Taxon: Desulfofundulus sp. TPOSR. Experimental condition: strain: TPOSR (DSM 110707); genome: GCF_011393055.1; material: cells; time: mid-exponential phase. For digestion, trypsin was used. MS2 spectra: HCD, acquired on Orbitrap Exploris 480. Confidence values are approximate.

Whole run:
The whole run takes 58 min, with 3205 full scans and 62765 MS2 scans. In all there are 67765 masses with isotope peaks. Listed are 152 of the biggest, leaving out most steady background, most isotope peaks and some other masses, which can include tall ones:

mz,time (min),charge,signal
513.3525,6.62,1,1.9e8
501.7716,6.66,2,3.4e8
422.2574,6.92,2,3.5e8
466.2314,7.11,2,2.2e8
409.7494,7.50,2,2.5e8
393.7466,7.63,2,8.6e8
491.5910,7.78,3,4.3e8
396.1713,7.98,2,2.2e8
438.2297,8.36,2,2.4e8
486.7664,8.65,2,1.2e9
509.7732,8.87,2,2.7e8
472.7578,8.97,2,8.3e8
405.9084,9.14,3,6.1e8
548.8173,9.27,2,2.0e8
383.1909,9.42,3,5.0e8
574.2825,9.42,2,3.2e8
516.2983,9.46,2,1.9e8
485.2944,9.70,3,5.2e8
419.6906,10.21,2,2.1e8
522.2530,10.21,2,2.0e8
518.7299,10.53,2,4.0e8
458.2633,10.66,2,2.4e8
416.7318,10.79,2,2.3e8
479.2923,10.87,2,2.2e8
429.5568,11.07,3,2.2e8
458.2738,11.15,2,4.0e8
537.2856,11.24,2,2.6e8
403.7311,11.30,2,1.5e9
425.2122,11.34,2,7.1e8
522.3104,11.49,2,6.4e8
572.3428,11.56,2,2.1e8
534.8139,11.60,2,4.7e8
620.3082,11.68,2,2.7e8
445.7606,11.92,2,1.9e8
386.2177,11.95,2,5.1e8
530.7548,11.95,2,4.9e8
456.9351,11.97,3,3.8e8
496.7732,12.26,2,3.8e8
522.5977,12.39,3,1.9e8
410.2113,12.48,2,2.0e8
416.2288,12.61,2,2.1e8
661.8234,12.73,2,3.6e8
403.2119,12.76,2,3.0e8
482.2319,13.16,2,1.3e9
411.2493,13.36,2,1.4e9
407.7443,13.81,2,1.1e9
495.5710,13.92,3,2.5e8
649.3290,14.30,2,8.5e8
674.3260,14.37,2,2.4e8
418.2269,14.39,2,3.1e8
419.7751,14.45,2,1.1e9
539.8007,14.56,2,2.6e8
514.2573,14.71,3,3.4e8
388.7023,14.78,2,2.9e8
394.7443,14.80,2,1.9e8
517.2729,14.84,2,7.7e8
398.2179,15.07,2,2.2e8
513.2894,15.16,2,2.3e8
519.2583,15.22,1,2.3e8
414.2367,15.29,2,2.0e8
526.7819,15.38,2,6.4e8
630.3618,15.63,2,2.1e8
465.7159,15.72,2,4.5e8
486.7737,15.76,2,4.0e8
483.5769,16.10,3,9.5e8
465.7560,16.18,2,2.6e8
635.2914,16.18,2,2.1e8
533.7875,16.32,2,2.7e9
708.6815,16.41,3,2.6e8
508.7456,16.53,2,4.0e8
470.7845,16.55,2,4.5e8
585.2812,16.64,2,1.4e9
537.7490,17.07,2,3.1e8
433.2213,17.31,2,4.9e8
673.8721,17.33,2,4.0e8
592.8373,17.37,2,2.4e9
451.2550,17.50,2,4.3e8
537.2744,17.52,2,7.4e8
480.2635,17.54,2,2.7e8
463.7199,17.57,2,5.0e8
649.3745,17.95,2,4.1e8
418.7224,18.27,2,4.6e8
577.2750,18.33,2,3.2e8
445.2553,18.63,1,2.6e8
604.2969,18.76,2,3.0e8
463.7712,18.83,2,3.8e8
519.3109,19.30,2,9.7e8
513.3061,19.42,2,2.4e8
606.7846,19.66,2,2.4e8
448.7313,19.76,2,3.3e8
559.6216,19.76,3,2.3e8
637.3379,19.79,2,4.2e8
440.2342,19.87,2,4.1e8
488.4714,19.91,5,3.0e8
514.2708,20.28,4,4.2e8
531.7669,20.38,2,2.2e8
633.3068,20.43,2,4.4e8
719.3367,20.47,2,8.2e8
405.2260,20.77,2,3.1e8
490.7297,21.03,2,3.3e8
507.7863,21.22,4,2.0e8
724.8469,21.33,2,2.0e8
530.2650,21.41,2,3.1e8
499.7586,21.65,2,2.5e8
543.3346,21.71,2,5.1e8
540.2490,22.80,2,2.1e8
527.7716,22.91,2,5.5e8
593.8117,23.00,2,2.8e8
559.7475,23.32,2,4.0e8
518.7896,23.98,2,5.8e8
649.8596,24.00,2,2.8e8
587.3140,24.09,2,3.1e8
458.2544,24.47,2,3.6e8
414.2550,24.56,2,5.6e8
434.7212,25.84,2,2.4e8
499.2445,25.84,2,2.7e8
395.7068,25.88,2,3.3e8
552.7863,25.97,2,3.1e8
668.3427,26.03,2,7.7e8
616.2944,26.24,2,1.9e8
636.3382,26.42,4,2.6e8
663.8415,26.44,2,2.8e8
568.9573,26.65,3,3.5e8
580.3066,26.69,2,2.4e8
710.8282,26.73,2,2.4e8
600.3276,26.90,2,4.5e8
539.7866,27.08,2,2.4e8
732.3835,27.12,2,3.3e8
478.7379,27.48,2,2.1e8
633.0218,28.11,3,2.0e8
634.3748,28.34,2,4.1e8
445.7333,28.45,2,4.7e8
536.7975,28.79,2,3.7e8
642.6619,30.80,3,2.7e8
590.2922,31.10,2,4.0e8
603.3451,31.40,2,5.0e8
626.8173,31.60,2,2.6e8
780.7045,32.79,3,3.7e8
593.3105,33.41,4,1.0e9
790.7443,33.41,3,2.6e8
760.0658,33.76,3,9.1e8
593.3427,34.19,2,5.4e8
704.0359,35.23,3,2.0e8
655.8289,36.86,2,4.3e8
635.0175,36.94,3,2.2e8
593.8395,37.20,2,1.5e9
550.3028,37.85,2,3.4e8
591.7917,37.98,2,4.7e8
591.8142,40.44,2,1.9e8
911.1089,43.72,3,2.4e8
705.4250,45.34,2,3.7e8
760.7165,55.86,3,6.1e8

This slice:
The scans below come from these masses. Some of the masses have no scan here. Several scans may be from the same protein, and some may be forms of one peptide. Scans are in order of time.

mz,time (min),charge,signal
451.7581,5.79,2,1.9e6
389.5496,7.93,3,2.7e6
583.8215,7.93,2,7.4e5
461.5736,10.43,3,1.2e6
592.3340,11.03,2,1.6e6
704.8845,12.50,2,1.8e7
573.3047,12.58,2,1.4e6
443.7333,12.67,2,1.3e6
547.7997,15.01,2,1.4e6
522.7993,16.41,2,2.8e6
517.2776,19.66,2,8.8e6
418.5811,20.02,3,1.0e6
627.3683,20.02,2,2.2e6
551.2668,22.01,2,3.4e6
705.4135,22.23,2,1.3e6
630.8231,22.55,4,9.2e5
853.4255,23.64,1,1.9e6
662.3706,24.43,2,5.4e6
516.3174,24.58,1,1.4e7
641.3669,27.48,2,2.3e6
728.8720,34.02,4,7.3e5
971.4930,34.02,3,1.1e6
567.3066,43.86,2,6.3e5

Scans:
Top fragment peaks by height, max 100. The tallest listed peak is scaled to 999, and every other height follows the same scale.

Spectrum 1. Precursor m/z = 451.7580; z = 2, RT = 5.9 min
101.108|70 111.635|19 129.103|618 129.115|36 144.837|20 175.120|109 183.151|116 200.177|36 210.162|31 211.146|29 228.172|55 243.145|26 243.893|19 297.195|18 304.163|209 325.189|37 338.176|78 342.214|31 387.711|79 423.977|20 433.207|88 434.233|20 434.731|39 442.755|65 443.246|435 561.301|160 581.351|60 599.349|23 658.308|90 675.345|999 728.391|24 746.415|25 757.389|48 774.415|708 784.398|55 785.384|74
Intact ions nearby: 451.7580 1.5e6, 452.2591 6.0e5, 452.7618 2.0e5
Rank 1: KVNKEER (0.99)
Peak assignments:
675.345	y5
774.415	y6
443.246	prec-NH3 2+
304.163	y2
561.301	y4
175.120	y1
433.207	y3
387.711	y6 2+
338.176	y5 2+
101.108	a1
442.755	prec-H2O 2+
228.172	b2
757.389	y6-NH3
325.189	b3-NH3
129.115	Imm-R
200.177	a2
210.162	b2-H2O
342.214	b3
211.146	b2-NH3
243.145	int(NK)
728.391	b6
599.349	b5

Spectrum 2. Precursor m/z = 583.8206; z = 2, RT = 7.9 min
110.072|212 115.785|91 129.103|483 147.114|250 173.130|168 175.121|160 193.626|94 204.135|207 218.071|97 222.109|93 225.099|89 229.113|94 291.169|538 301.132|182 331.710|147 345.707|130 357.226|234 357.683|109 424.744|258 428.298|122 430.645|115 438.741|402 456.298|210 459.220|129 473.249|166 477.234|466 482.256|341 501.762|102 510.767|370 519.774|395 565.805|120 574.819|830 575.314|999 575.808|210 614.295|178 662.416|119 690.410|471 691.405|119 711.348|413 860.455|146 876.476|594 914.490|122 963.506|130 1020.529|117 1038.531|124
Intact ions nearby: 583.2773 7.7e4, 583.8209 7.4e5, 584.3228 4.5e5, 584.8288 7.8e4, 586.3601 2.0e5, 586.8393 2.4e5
Rank 1: SLRVPHGESGK (0.99)
Peak assignments:
575.314	prec-NH3 2+
574.819	prec-H2O 2+
876.476	b8
291.169	y3
129.103	y1-H2O
690.410	b6
477.234	y5
711.348	y7
438.741	b8 2+
510.767	b10 2+
482.256	b9 2+
147.114	y1
357.226	b3
110.072	Imm-H
456.298	b4
204.135	y2
614.295	y6
173.130	a2
473.249	b9-H2O 2+
345.707	b6 2+
963.506	b9
459.220	y5-H2O
428.298	a4
662.416	a6
1020.529	b10
501.762	b10-H2O 2+

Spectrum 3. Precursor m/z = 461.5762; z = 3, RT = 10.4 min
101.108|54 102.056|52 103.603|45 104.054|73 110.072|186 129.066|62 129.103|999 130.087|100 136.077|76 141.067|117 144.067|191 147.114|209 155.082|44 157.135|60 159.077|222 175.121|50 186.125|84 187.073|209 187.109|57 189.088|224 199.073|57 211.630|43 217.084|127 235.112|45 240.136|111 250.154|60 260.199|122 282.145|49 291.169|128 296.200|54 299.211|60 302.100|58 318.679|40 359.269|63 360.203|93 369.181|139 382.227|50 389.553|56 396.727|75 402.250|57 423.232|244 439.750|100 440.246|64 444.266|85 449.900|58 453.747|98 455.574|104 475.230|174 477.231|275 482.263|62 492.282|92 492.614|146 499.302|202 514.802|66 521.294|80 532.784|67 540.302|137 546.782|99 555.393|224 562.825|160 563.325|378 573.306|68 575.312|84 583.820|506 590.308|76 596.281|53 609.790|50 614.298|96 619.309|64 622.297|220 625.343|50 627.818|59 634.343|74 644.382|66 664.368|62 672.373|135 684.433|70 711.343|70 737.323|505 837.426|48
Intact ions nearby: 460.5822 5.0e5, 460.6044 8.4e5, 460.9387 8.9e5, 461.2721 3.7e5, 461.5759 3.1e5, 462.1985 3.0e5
Compared with scan 2, the neutral mass is about 216.08 Da heavier. The peaks in common include scan 2's y1, y3, y5, y6 and y7. Moved by the same mass, divided by the ion's charge: scan 2's b3 to 573.306 (b5 here), b4 to 672.373 (b6 here), b6 2+ to 453.747 (b8 2+ here), b8 2+ to 546.782 (b10 2+ here), b9 2+ to 590.308 (b11 2+ here).
Rank 1: DTSLRVPHGESGK (0.99)
Peak assignments:
129.103	y1-H2O
583.820	y11 2+
477.231	y5
423.232	y12 3+
189.088	a2
147.114	y1
110.072	Imm-H
540.302	y10 2+
672.373	b6
291.169	y3
217.084	b2
455.574	prec-H2O 3+
130.087	y1-NH3
546.782	b10 2+
453.747	b8 2+
614.298	y6
575.312	y11-NH3 2+
186.125	y2-H2O
590.308	b11 2+
634.343	y12 2+
711.343	y7
573.306	b5
644.382	a6
482.263	b9 2+
187.109	y2-NH3
199.073	b2-H2O
389.553	y11 3+
101.108	Imm-K
596.281	y6-H2O
102.056	Imm-E
609.790	b12-H2O 2+
625.343	y12-H2O 2+

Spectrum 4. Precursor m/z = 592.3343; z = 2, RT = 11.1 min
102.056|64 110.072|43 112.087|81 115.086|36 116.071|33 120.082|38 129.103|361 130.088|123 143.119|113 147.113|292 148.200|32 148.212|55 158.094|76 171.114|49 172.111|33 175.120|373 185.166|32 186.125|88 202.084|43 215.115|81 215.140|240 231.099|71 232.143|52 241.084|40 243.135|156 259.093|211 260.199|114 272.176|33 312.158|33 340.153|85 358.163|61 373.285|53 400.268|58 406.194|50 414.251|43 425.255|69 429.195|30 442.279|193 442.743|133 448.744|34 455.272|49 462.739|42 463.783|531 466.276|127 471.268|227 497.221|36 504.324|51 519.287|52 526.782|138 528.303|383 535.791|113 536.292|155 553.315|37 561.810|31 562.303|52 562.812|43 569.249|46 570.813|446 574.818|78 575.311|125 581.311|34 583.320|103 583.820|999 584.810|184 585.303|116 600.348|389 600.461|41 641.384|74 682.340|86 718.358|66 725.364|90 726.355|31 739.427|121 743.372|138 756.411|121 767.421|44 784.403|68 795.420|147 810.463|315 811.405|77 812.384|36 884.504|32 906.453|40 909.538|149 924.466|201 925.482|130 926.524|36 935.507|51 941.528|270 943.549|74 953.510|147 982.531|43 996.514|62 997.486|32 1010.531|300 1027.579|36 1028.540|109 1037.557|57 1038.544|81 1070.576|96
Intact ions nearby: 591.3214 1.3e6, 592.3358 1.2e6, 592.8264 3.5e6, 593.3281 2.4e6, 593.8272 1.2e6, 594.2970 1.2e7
Rank 1: IEGKDHMLIK (0.99)
Peak assignments:
583.820	prec-NH3 2+
129.103	y1-H2O
147.113	y1
941.528	y8
215.140	a2
471.268	y8 2+
924.466	b8
243.135	b2
526.782	y9-H2O 2+
130.088	y1-NH3
756.411	y6
260.199	y2
535.791	y9 2+
1070.576	y9
641.384	y5
102.056	Imm-E
1037.557	b9
373.285	y3
504.324	y4
406.194	b7 2+
110.072	Imm-H
462.739	b8 2+
906.453	b8-H2O
497.221	int(DHML)
884.504	y7

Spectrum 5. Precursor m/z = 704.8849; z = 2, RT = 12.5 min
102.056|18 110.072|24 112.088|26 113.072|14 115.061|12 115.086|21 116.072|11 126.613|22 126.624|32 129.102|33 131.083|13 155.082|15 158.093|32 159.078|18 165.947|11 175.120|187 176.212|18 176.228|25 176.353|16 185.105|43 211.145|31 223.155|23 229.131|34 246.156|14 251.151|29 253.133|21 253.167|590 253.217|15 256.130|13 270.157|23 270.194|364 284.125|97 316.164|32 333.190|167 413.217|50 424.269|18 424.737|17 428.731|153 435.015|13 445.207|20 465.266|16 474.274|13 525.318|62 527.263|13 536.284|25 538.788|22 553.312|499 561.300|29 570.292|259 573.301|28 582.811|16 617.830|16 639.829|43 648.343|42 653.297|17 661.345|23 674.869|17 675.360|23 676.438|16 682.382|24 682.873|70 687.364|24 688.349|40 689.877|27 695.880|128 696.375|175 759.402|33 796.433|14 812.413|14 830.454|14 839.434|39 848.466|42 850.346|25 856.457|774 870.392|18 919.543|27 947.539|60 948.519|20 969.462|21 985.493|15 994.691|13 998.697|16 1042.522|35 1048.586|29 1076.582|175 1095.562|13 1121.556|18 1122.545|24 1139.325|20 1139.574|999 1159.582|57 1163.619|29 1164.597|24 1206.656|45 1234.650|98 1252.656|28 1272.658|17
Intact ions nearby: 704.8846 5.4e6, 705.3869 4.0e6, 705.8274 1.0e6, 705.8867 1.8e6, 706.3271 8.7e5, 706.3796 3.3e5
Rank 1: LRPGEPPTVESAR (0.99)
Peak assignments:
1139.574	y11
856.457	y8
253.167	b2-NH3
553.312	b5
270.194	b2
570.292	y11 2+
175.120	y1
696.375	prec-NH3 2+
1076.582	b10
333.190	y3
428.731	y8 2+
695.880	prec-H2O 2+
1234.650	b12
284.125	int(PGE)
525.318	a5
947.539	b9
1206.656	a12
639.829	y12-NH3 2+
848.466	b8
648.343	y12 2+
839.434	y8-NH3
1042.522	y10
229.131	y2-NH3
759.402	y7
158.093	y1-NH3
316.164	y3-NH3
1048.586	a10
1163.619	b11
561.300	y5
573.301	b11-H2O 2+
919.543	a9
112.088	Imm-R-NH3
536.284	b5-NH3
1122.545	y11-NH3
538.788	b10 2+
445.207	y4-NH3
159.078	int(SA)
424.269	b4
1121.556	y11-H2O
102.056	Imm-E
424.737	b8 2+
617.830	b12 2+
465.266	b9-H2O 2+
155.082	int(PG)
985.493	y9
830.454	b8-H2O
246.156	y2
474.274	b9 2+
131.083	int(SA-CO)

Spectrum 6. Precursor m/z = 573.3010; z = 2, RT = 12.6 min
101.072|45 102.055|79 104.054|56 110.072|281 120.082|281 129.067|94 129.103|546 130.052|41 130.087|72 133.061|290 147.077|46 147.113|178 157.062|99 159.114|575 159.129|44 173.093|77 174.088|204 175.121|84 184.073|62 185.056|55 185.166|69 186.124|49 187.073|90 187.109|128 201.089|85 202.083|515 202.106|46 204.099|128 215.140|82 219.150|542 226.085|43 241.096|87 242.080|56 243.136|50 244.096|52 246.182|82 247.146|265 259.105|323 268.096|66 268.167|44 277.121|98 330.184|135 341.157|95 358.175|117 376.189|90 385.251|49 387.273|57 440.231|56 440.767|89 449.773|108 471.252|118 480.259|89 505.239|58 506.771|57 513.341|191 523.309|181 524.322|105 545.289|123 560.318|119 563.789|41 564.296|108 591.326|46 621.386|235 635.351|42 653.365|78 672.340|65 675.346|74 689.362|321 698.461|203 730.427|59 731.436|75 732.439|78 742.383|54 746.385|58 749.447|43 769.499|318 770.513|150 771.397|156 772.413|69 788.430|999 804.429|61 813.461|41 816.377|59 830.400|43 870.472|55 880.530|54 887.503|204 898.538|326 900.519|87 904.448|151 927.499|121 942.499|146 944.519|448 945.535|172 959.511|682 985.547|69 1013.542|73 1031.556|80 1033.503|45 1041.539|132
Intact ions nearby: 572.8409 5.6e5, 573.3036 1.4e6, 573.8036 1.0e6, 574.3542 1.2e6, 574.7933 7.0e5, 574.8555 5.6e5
Rank 1: NSGVVERVTAN (0.99)
Peak assignments:
788.430	y7
202.083	b2
944.519	y9
259.105	b3
689.362	y6
133.061	y1
887.503	y8
174.088	a2
771.397	y7-NH3
942.499	b9
204.099	y2
927.499	y9-NH3
560.318	y5
358.175	b4
564.296	prec-H2O 2+
187.073	y2-NH3
241.096	b3-H2O
1031.556	y10
102.055	Imm-E
1013.542	b10
985.547	a10
672.340	y6-NH3
184.073	b2-H2O
242.080	b3-NH3
185.056	b2-NH3
870.472	y8-NH3
742.383	b7

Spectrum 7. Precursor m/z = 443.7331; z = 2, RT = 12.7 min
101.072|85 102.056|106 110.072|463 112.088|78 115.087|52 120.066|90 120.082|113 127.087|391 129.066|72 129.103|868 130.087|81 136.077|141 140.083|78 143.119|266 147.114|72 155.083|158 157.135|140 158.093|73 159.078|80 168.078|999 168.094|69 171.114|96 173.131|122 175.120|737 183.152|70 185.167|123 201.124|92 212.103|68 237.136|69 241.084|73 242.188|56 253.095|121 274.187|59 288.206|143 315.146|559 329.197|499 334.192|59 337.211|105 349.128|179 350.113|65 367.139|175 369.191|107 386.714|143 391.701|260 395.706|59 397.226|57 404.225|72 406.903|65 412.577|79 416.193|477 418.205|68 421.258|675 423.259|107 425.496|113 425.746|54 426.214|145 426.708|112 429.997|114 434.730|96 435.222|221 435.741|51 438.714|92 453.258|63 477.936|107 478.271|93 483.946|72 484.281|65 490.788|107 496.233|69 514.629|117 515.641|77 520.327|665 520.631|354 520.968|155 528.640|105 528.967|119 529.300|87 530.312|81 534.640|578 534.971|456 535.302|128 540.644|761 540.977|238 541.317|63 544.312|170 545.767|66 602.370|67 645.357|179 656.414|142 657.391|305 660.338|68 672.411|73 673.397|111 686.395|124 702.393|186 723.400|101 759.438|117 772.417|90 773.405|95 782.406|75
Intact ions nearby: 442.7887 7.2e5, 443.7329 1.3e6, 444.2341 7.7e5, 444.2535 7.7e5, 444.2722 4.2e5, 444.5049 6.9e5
Rank 1: NDHVFVR (0.99)
Peak assignments:
175.120	y1
421.258	y3
520.327	y4
329.197	y5 2+
110.072	Imm-H
657.391	y5
435.222	prec-NH3 2+
349.128	b3-H2O
367.139	b3
386.714	y6 2+
120.082	Imm-F
434.730	prec-H2O 2+
772.417	y6
112.088	Imm-R-NH3
158.093	y1-NH3
404.225	y3-NH3
350.113	b3-NH3
274.187	y2

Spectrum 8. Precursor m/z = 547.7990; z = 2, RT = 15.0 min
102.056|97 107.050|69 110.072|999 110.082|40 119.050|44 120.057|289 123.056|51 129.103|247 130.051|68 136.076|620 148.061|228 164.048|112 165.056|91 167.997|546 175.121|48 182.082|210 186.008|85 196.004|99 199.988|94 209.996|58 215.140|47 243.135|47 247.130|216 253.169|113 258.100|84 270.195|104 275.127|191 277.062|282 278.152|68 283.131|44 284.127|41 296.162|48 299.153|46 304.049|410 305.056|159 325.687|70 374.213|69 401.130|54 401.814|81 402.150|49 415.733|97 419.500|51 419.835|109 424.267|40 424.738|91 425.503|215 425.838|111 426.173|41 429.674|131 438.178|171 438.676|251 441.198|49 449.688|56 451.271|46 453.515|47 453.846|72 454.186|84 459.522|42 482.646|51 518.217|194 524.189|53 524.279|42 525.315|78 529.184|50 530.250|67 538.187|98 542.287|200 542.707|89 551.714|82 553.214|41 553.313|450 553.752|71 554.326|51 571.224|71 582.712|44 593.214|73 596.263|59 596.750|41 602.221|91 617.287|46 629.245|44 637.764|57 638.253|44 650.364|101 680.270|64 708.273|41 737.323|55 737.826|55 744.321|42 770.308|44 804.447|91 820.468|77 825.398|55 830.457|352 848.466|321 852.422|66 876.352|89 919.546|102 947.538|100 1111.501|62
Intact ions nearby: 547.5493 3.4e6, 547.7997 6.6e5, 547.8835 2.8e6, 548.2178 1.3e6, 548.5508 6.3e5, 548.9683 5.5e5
Compared with scan 5, the neutral mass is about 314.17 Da lighter. The peaks in common include scan 5's b2, b4, b5, b8, b8 2+ and b9. Shifted by that mass: scan 5's y5 to 247.130 (y2 here), y8 to 542.287 (y5 here), y11 to 825.398 (y8 here).
Rank 1: LRPGEPPTVE (0.99)
Peak assignments:
553.313	b5
830.457	b8-H2O
848.466	b8
148.061	y1
247.130	y2
542.287	y5
253.169	b2-NH3
270.195	b2
919.546	a9
650.364	b6
947.538	b9
415.733	b8-H2O 2+
102.056	Imm-E
424.738	b8 2+
525.315	a5
820.468	a8
325.687	b6 2+
374.213	b7 2+
130.051	y1-H2O
278.152	int(PPT-H2O)
825.398	y8
296.162	int(PPT)
524.279	y5-H2O
284.127	int(PGE)
424.267	b4

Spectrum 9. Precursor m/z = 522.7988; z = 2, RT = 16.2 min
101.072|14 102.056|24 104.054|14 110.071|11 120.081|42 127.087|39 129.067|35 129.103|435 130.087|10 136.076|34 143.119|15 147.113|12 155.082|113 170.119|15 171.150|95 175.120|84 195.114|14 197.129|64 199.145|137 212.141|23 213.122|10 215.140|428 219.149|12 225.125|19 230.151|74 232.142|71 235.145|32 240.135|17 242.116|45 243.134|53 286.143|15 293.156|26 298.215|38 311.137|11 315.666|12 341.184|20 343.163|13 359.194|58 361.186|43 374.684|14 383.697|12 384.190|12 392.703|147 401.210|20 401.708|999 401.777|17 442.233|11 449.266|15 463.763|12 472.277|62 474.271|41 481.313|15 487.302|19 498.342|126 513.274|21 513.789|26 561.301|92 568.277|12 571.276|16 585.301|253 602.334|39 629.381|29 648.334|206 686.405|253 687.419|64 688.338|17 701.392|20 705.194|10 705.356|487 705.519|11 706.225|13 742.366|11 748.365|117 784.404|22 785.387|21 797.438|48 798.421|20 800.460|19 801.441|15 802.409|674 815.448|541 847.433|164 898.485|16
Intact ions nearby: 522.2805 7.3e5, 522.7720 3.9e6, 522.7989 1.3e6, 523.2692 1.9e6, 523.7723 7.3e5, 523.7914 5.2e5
Rank 1: TKEGMPLLR (0.99)
Peak assignments:
815.448	y7
686.405	y6
498.342	y4
175.120	y1
230.151	b2
472.277	y8 2+
359.194	b3
797.438	y7-H2O
629.381	y5
513.789	prec-H2O 2+
102.056	Imm-E
212.141	b2-H2O
341.184	b3-H2O
798.421	y7-NH3
481.313	y4-NH3
104.054	Imm-M
463.763	y8-NH3 2+
213.122	b2-NH3

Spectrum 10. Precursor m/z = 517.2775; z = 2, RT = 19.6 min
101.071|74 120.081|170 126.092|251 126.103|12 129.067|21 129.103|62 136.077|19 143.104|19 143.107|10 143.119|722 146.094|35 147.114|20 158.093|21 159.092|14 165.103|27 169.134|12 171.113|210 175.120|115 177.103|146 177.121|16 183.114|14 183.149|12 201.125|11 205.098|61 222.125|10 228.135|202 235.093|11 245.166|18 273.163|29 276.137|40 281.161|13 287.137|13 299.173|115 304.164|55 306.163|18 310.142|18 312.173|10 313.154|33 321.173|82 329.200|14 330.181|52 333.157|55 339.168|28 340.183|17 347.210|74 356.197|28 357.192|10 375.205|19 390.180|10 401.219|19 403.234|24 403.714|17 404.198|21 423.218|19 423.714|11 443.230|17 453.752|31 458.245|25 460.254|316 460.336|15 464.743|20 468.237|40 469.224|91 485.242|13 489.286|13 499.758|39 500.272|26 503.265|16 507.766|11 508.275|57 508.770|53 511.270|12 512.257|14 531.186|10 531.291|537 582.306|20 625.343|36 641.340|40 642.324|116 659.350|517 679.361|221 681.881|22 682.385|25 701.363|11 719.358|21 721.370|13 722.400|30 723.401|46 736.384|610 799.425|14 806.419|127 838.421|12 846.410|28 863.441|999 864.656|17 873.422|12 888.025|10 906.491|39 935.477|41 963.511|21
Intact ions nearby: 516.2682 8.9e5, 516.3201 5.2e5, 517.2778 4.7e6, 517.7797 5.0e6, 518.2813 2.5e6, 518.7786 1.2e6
Rank 1: GIGFQAGVER (0.99)
Peak assignments:
863.441	y8
143.119	a2
531.291	y5
659.350	y6
460.254	y4
171.113	b2
228.135	b3
120.081	Imm-F
177.103	int(GF-CO)
806.419	y7
642.324	y6-NH3
175.120	y1
321.173	y6-H2O 2+
347.210	a4
101.071	Imm-Q
205.098	int(GF)
508.275	prec-H2O 2+
304.164	y2
333.157	int(GFQ)
330.181	y6 2+
276.137	int(FQ)
641.340	y6-H2O
846.410	y8-NH3
356.197	int(QAGV)
403.234	y3
158.093	y1-NH3
129.067	int(AG)
404.198	int(GFQA)
423.218	y8-H2O 2+
375.205	b4
443.230	y4-NH3
403.714	y7 2+
503.265	b5
287.137	y2-NH3
423.714	y8-NH3 2+
357.192	b4-H2O

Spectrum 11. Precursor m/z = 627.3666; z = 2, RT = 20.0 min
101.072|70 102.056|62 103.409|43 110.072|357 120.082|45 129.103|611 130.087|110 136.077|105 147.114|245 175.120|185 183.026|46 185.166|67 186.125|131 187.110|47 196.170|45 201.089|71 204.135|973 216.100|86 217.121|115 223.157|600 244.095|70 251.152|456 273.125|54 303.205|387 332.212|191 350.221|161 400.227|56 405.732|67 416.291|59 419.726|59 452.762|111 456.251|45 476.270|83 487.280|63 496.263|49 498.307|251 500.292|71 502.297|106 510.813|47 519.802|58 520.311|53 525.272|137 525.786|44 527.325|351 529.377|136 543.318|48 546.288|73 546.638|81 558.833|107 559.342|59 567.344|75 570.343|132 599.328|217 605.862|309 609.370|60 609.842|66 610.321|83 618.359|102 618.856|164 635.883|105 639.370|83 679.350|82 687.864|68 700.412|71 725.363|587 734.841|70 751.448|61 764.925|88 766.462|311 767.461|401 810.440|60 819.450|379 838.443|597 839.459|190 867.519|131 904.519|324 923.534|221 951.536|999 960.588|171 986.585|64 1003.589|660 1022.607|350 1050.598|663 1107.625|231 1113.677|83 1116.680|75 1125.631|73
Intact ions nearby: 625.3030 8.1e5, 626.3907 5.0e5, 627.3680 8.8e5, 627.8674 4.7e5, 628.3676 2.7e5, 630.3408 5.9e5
Rank 1: AEVRPGDILVGK (0.99)
Peak assignments:
951.536	b9
204.135	y2
1050.598	b10
129.103	y1-H2O
838.443	b8
725.363	b7
303.205	y3
527.325	y10 2+
1022.607	a10
147.114	y1
1107.625	b11
923.534	a9
618.856	prec-NH3 2+
529.377	y5
186.125	y2-H2O
130.087	y1-NH3
618.359	prec-H2O 2+
476.270	b9 2+
201.089	b2
102.056	Imm-E
419.726	b8 2+
416.291	y4
187.110	y2-NH3

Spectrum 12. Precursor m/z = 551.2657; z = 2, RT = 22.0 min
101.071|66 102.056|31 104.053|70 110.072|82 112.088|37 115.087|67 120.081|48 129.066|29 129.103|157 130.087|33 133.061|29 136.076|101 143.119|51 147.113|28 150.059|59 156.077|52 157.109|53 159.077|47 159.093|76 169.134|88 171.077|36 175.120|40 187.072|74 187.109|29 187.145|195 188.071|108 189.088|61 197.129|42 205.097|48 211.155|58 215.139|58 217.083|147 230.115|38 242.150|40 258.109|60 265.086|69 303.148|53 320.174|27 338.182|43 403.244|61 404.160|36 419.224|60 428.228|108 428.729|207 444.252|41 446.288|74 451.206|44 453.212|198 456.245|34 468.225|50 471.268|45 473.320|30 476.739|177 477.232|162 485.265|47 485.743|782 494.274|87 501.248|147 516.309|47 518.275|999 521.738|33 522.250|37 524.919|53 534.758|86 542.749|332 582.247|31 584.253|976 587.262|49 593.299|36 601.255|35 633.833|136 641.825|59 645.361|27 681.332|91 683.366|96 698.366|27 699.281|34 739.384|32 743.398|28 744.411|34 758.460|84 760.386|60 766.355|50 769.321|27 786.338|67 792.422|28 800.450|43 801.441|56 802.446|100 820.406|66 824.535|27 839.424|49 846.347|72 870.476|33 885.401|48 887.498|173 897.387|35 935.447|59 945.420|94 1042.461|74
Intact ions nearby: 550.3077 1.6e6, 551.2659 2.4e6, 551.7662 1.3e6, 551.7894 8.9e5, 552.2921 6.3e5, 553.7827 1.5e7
Rank 1: RVFDYRDM (0.99)
Peak assignments:
518.275	b4
584.253	y4
542.749	prec-NH3 2+
476.739	b7 2+
501.248	b4-NH3
136.076	Imm-Y
945.420	y7
681.332	b5
846.347	y6
104.053	Imm-M
265.086	y2
820.406	b6-NH3
403.244	b3
419.224	b6 2+
935.447	b7-NH3
150.059	y1
468.225	b7-NH3 2+
120.081	Imm-F
112.088	Imm-R-NH3
404.160	y3-NH3
699.281	y5

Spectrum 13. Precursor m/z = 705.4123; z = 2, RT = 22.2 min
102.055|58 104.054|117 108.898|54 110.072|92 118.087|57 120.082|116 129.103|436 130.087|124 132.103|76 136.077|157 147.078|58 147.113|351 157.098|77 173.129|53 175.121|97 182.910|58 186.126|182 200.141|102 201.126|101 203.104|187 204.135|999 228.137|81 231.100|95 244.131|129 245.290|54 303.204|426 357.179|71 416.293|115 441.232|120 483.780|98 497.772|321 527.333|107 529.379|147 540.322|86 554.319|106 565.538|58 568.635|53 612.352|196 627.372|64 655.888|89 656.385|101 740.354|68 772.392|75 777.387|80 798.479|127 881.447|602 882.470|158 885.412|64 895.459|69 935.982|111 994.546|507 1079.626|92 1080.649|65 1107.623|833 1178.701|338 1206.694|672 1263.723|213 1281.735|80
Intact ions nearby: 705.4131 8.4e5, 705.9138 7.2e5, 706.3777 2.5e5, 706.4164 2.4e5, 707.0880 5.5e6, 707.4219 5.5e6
Compared with scan 11, the neutral mass is about 156.09 Da heavier. Shared peaks include that scan's y1, y2, y3, y4, y5 and y10 2+. Moved by the same mass, divided by the ion's charge: scan 11's b2 to 357.179 (b4 here), b7 to 881.447 (b9 here), b8 to 994.546 (b10 here), b8 2+ to 497.772 (b10 2+ here), b9 to 1107.623 (b11 here).
Rank 1: VGAEVRPGDILVGK (0.99)
Peak assignments:
204.135	y2
1107.623	b11
1206.694	b12
881.447	b9
994.546	b10
129.103	a2
303.204	y3
147.113	y1
1178.701	a12
497.772	b10 2+
1263.723	b13
612.352	b6
186.126	y2-H2O
529.379	y5
798.479	y8
130.087	y1-NH3
441.232	b9 2+
416.293	y4
527.333	y10 2+
554.319	b11 2+
200.141	a3
656.385	y13 2+ isotope
1079.626	a11
655.888	y13 2+
228.137	b3
157.098	b2
357.179	b4
627.372	y12 2+
102.055	Imm-E

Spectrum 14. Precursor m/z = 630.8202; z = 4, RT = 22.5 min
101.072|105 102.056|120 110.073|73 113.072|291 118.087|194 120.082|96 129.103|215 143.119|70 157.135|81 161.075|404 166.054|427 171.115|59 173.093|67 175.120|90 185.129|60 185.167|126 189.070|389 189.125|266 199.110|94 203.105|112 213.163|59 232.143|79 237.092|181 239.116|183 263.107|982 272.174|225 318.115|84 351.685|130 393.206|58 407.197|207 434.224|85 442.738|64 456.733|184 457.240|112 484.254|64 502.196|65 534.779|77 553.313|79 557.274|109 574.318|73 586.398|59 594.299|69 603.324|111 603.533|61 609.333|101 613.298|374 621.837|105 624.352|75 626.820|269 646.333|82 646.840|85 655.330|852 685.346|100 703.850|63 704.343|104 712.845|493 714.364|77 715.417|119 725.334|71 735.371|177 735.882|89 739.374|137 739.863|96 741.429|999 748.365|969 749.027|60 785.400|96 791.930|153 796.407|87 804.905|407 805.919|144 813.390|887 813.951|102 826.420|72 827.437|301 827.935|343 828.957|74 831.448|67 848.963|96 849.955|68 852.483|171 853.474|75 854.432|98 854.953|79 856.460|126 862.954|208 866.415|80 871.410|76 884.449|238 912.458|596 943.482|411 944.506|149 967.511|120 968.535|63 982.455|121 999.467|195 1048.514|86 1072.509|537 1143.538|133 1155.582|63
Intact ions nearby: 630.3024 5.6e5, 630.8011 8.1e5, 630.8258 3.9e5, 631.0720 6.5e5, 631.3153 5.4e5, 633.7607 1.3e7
Rank 1: GDRVEAGQVIADGPSTDHGELALGR (0.99)
Peak assignments:
748.365	y15 2+
813.390	b8
655.330	y13 2+
912.458	b9
712.845	y14 2+
804.905	y16 2+
626.820	y12 2+
407.197	b8 2+
456.733	b9 2+
852.483	y8
967.511	y9
102.056	Imm-E
715.417	y7
557.274	b5
101.072	Imm-Q
704.343	y14-NH3 2+
854.432	y17 2+
739.863	y15-NH3 2+
785.400	a8
175.120	y1
646.840	y13-H2O 2+ isotope
646.333	y13-H2O 2+
232.143	y2
534.779	y10 2+
110.073	Imm-H
484.254	y9 2+
1155.582	y11
703.850	y14-H2O 2+

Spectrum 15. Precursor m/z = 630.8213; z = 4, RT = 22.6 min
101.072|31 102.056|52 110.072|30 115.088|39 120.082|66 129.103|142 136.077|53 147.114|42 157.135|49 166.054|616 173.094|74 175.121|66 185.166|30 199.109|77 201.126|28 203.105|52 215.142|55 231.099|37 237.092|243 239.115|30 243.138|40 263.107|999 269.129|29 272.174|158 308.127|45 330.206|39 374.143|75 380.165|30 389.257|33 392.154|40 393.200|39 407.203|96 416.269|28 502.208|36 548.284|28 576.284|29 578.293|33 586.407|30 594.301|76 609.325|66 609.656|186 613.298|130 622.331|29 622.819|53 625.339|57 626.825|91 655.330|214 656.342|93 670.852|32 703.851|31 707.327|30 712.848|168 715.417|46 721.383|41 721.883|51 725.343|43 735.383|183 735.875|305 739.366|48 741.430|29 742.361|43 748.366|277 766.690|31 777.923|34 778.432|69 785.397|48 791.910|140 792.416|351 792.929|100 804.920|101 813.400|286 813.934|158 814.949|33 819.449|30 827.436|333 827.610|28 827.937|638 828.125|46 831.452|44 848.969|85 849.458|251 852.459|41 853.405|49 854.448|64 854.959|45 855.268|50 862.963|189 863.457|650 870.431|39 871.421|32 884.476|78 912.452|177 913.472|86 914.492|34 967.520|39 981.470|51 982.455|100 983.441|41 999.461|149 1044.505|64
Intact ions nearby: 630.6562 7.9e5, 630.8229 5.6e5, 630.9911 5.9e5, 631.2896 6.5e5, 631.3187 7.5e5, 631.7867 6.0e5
Same precursor as scan 14 and at about the same time. Recurring here: that scan's y7, y9, y12 2+, y13 2+, y14 2+, y15 2+, y16 2+ and y17 2+.
Rank 1: GDRVEAGQVIADGPSTDHGELALGR (0.90)
Peak assignments:
813.400	b8
748.366	y15 2+
655.330	y13 2+
912.452	b9
712.848	y14 2+
804.920	y16 2+
407.203	b8 2+
626.825	y12 2+
175.121	y1
1044.505	b21-NH3 2+
854.448	y17 2+
102.056	Imm-E
785.397	a8
739.366	y15-H2O 2+
715.417	y7
852.459	y8
967.520	y9
578.293	y11 2+
703.851	y14-H2O 2+
101.072	Imm-Q
110.072	Imm-H
416.269	y4

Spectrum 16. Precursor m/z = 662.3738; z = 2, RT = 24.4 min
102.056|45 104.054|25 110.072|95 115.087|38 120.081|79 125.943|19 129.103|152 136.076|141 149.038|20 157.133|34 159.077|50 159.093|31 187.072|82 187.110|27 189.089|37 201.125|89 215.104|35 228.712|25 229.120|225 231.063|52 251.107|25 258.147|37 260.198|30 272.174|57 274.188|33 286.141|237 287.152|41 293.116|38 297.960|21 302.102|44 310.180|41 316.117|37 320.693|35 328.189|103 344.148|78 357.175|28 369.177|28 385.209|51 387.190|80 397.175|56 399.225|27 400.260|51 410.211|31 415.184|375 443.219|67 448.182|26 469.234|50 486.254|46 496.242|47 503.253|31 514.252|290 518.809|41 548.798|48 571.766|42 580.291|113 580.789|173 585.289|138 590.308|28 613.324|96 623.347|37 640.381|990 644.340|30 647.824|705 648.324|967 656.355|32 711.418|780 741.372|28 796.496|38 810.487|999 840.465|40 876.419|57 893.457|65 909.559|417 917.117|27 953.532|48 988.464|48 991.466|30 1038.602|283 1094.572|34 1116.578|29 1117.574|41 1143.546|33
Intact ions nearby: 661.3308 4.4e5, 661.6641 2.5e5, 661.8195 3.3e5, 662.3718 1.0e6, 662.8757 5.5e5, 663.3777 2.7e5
Rank 1: ADVEVVAPGTLPR (0.99)
Peak assignments:
810.487	y8
640.381	y6
711.418	y7
909.559	y9
415.184	b4
514.252	b5
1038.602	y10
286.141	b3
229.120	int(VE)
328.189	int(VEV)
613.324	b6
201.125	int(VE-CO)
187.072	b2
387.190	a4
344.148	int(DVE)
443.219	int(DVEV)
272.174	y2
397.175	b4-H2O
159.077	a2
496.242	b5-H2O
102.056	Imm-E
310.180	int(VEV-H2O)
623.347	y6-NH3
258.147	a3
320.693	y6 2+
215.104	int(DV)
399.225	int(EVVA)
187.110	int(DV-CO)

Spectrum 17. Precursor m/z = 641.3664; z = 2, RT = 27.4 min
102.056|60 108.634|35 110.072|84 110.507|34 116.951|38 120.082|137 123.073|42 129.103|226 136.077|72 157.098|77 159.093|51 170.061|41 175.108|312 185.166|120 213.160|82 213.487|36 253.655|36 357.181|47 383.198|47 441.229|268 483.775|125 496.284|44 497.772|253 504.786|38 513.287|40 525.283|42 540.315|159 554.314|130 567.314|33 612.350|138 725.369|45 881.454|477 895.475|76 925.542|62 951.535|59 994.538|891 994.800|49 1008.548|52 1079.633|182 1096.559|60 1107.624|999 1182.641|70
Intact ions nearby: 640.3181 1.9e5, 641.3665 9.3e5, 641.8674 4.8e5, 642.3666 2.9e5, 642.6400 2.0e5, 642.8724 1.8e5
Against scan 13, this peptide measures about 128.09 Da lighter. Shared peaks include scan 13's b4, b6, b9, b9 2+, b10, b10 2+, b11 and b11 2+. Moved by the same mass: that scan's y3 to 175.108 (y2 here).
Rank 1: VGAEVRPGDILVG (0.99)
Peak assignments:
1107.624	b11
994.538	b10
881.454	b9
175.108	y2
441.229	b9 2+
497.772	b10 2+
129.103	a2
1079.633	a11
612.350	b6
554.314	b11 2+
185.166	int(LV-CO)
213.160	int(LV)
157.098	b2
102.056	Imm-E
357.181	b4
383.198	int(PGDI)

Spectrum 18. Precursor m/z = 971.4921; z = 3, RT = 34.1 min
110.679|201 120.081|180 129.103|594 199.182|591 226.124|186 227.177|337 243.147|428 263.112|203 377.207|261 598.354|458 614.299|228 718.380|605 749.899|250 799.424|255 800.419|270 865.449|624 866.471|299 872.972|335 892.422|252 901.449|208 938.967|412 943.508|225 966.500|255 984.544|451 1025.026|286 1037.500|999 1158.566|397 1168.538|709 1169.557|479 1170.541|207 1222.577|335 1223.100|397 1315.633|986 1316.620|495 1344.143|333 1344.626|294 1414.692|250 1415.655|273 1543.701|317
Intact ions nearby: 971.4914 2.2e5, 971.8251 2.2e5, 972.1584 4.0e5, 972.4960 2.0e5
Rank 1: LINKETGEVKEQEVFMGDFPLMTEK (0.99)
Peak assignments:
1037.500	y9
1168.538	y10
865.449	y7
718.380	y6
129.103	y1-H2O
199.182	a2
598.354	b5
984.544	b9
243.147	int(NK)
227.177	b2
872.972	b15 2+
1222.577	y21 2+
1543.701	y13
377.207	y3
799.424	b14 2+
1414.692	y12
749.899	b13 2+
120.081	Imm-F

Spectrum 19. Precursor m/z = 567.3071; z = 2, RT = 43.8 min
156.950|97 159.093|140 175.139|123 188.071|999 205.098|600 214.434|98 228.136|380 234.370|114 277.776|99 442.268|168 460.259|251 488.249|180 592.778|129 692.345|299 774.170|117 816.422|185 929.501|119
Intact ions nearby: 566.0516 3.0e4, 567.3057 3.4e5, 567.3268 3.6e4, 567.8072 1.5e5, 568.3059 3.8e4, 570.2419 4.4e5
Rank 1: VQITPGYGLW (0.85)
Peak assignments:
205.098	y1
228.136	b2
692.345	y6
816.422	b8
488.249	int(PGYGL)
442.268	b4
159.093	Imm-W
929.501	b9

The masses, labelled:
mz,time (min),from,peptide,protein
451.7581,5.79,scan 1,KVNKEER,rpoB
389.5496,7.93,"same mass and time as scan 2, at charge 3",SLRVPHGESGK,rpoB
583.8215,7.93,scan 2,SLRVPHGESGK,rpoB
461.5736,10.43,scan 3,DTSLRVPHGESGK,rpoB
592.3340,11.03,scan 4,IEGKDHMLIK,Phenylacetate-coenzyme A ligase (A0A1M6APC6)
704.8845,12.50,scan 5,LRPGEPPTVESAR,rpoB
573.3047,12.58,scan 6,NSGVVERVTAN,rpoB
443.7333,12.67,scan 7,NDHVFVR,rpoB
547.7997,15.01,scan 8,LRPGEPPTVE,rpoB
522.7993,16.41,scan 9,TKEGMPLLR,Phenylacetate-coenzyme A ligase (A0A1M6APC6)
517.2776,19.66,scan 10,GIGFQAGVER,Phenylacetate-coenzyme A ligase (A0A1M6APC6)
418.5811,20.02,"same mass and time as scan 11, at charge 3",AEVRPGDILVGK,rpoB
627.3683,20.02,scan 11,AEVRPGDILVGK,rpoB
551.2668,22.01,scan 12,RVFDYRDM,Phenylacetate-coenzyme A ligase (A0A1M6APC6)
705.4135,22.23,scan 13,VGAEVRPGDILVGK,rpoB
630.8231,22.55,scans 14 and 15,GDRVEAGQVIADGPSTDHGELALGR,rpoB
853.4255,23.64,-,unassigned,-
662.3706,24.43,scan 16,ADVEVVAPGTLPR,Phenylacetate-coenzyme A ligase (A0A1M6APC6)
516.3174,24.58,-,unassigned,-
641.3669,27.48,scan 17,VGAEVRPGDILVG,rpoB
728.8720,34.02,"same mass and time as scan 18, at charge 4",LINKETGEVKEQEVFMGDFPLMTEK,rpoB
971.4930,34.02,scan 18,LINKETGEVKEQEVFMGDFPLMTEK,rpoB
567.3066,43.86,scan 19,VQITPGYGLW,Phenylacetate-coenzyme A ligase (A0A1M6APC6)

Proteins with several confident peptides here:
- Scans 1, 2, 3, 5, 6, 7, 8, 11, 13, 14, 15, 17 and 18: 12 peptides of DNA-directed RNA polymerase subunit beta (rpoB, A0A1M6LZP6, Desulfofundulus thermosubterraneus). These scans cover residues 95-119, 174-180, 237-249, 485-491, 614-624, 661-685, 760-773 and 802-814 of its 1151 residues.
- Scans 4, 9, 10, 12, 16 and 19: 6 peptides of Phenylacetate-coenzyme A ligase (SAMN02745219_00225, A0A1M6APC6, Desulfofundulus thermosubterraneus). These scans cover residues 132-141, 144-153, 290-298, 365-374, 402-414 and 421-428 of its 428 residues.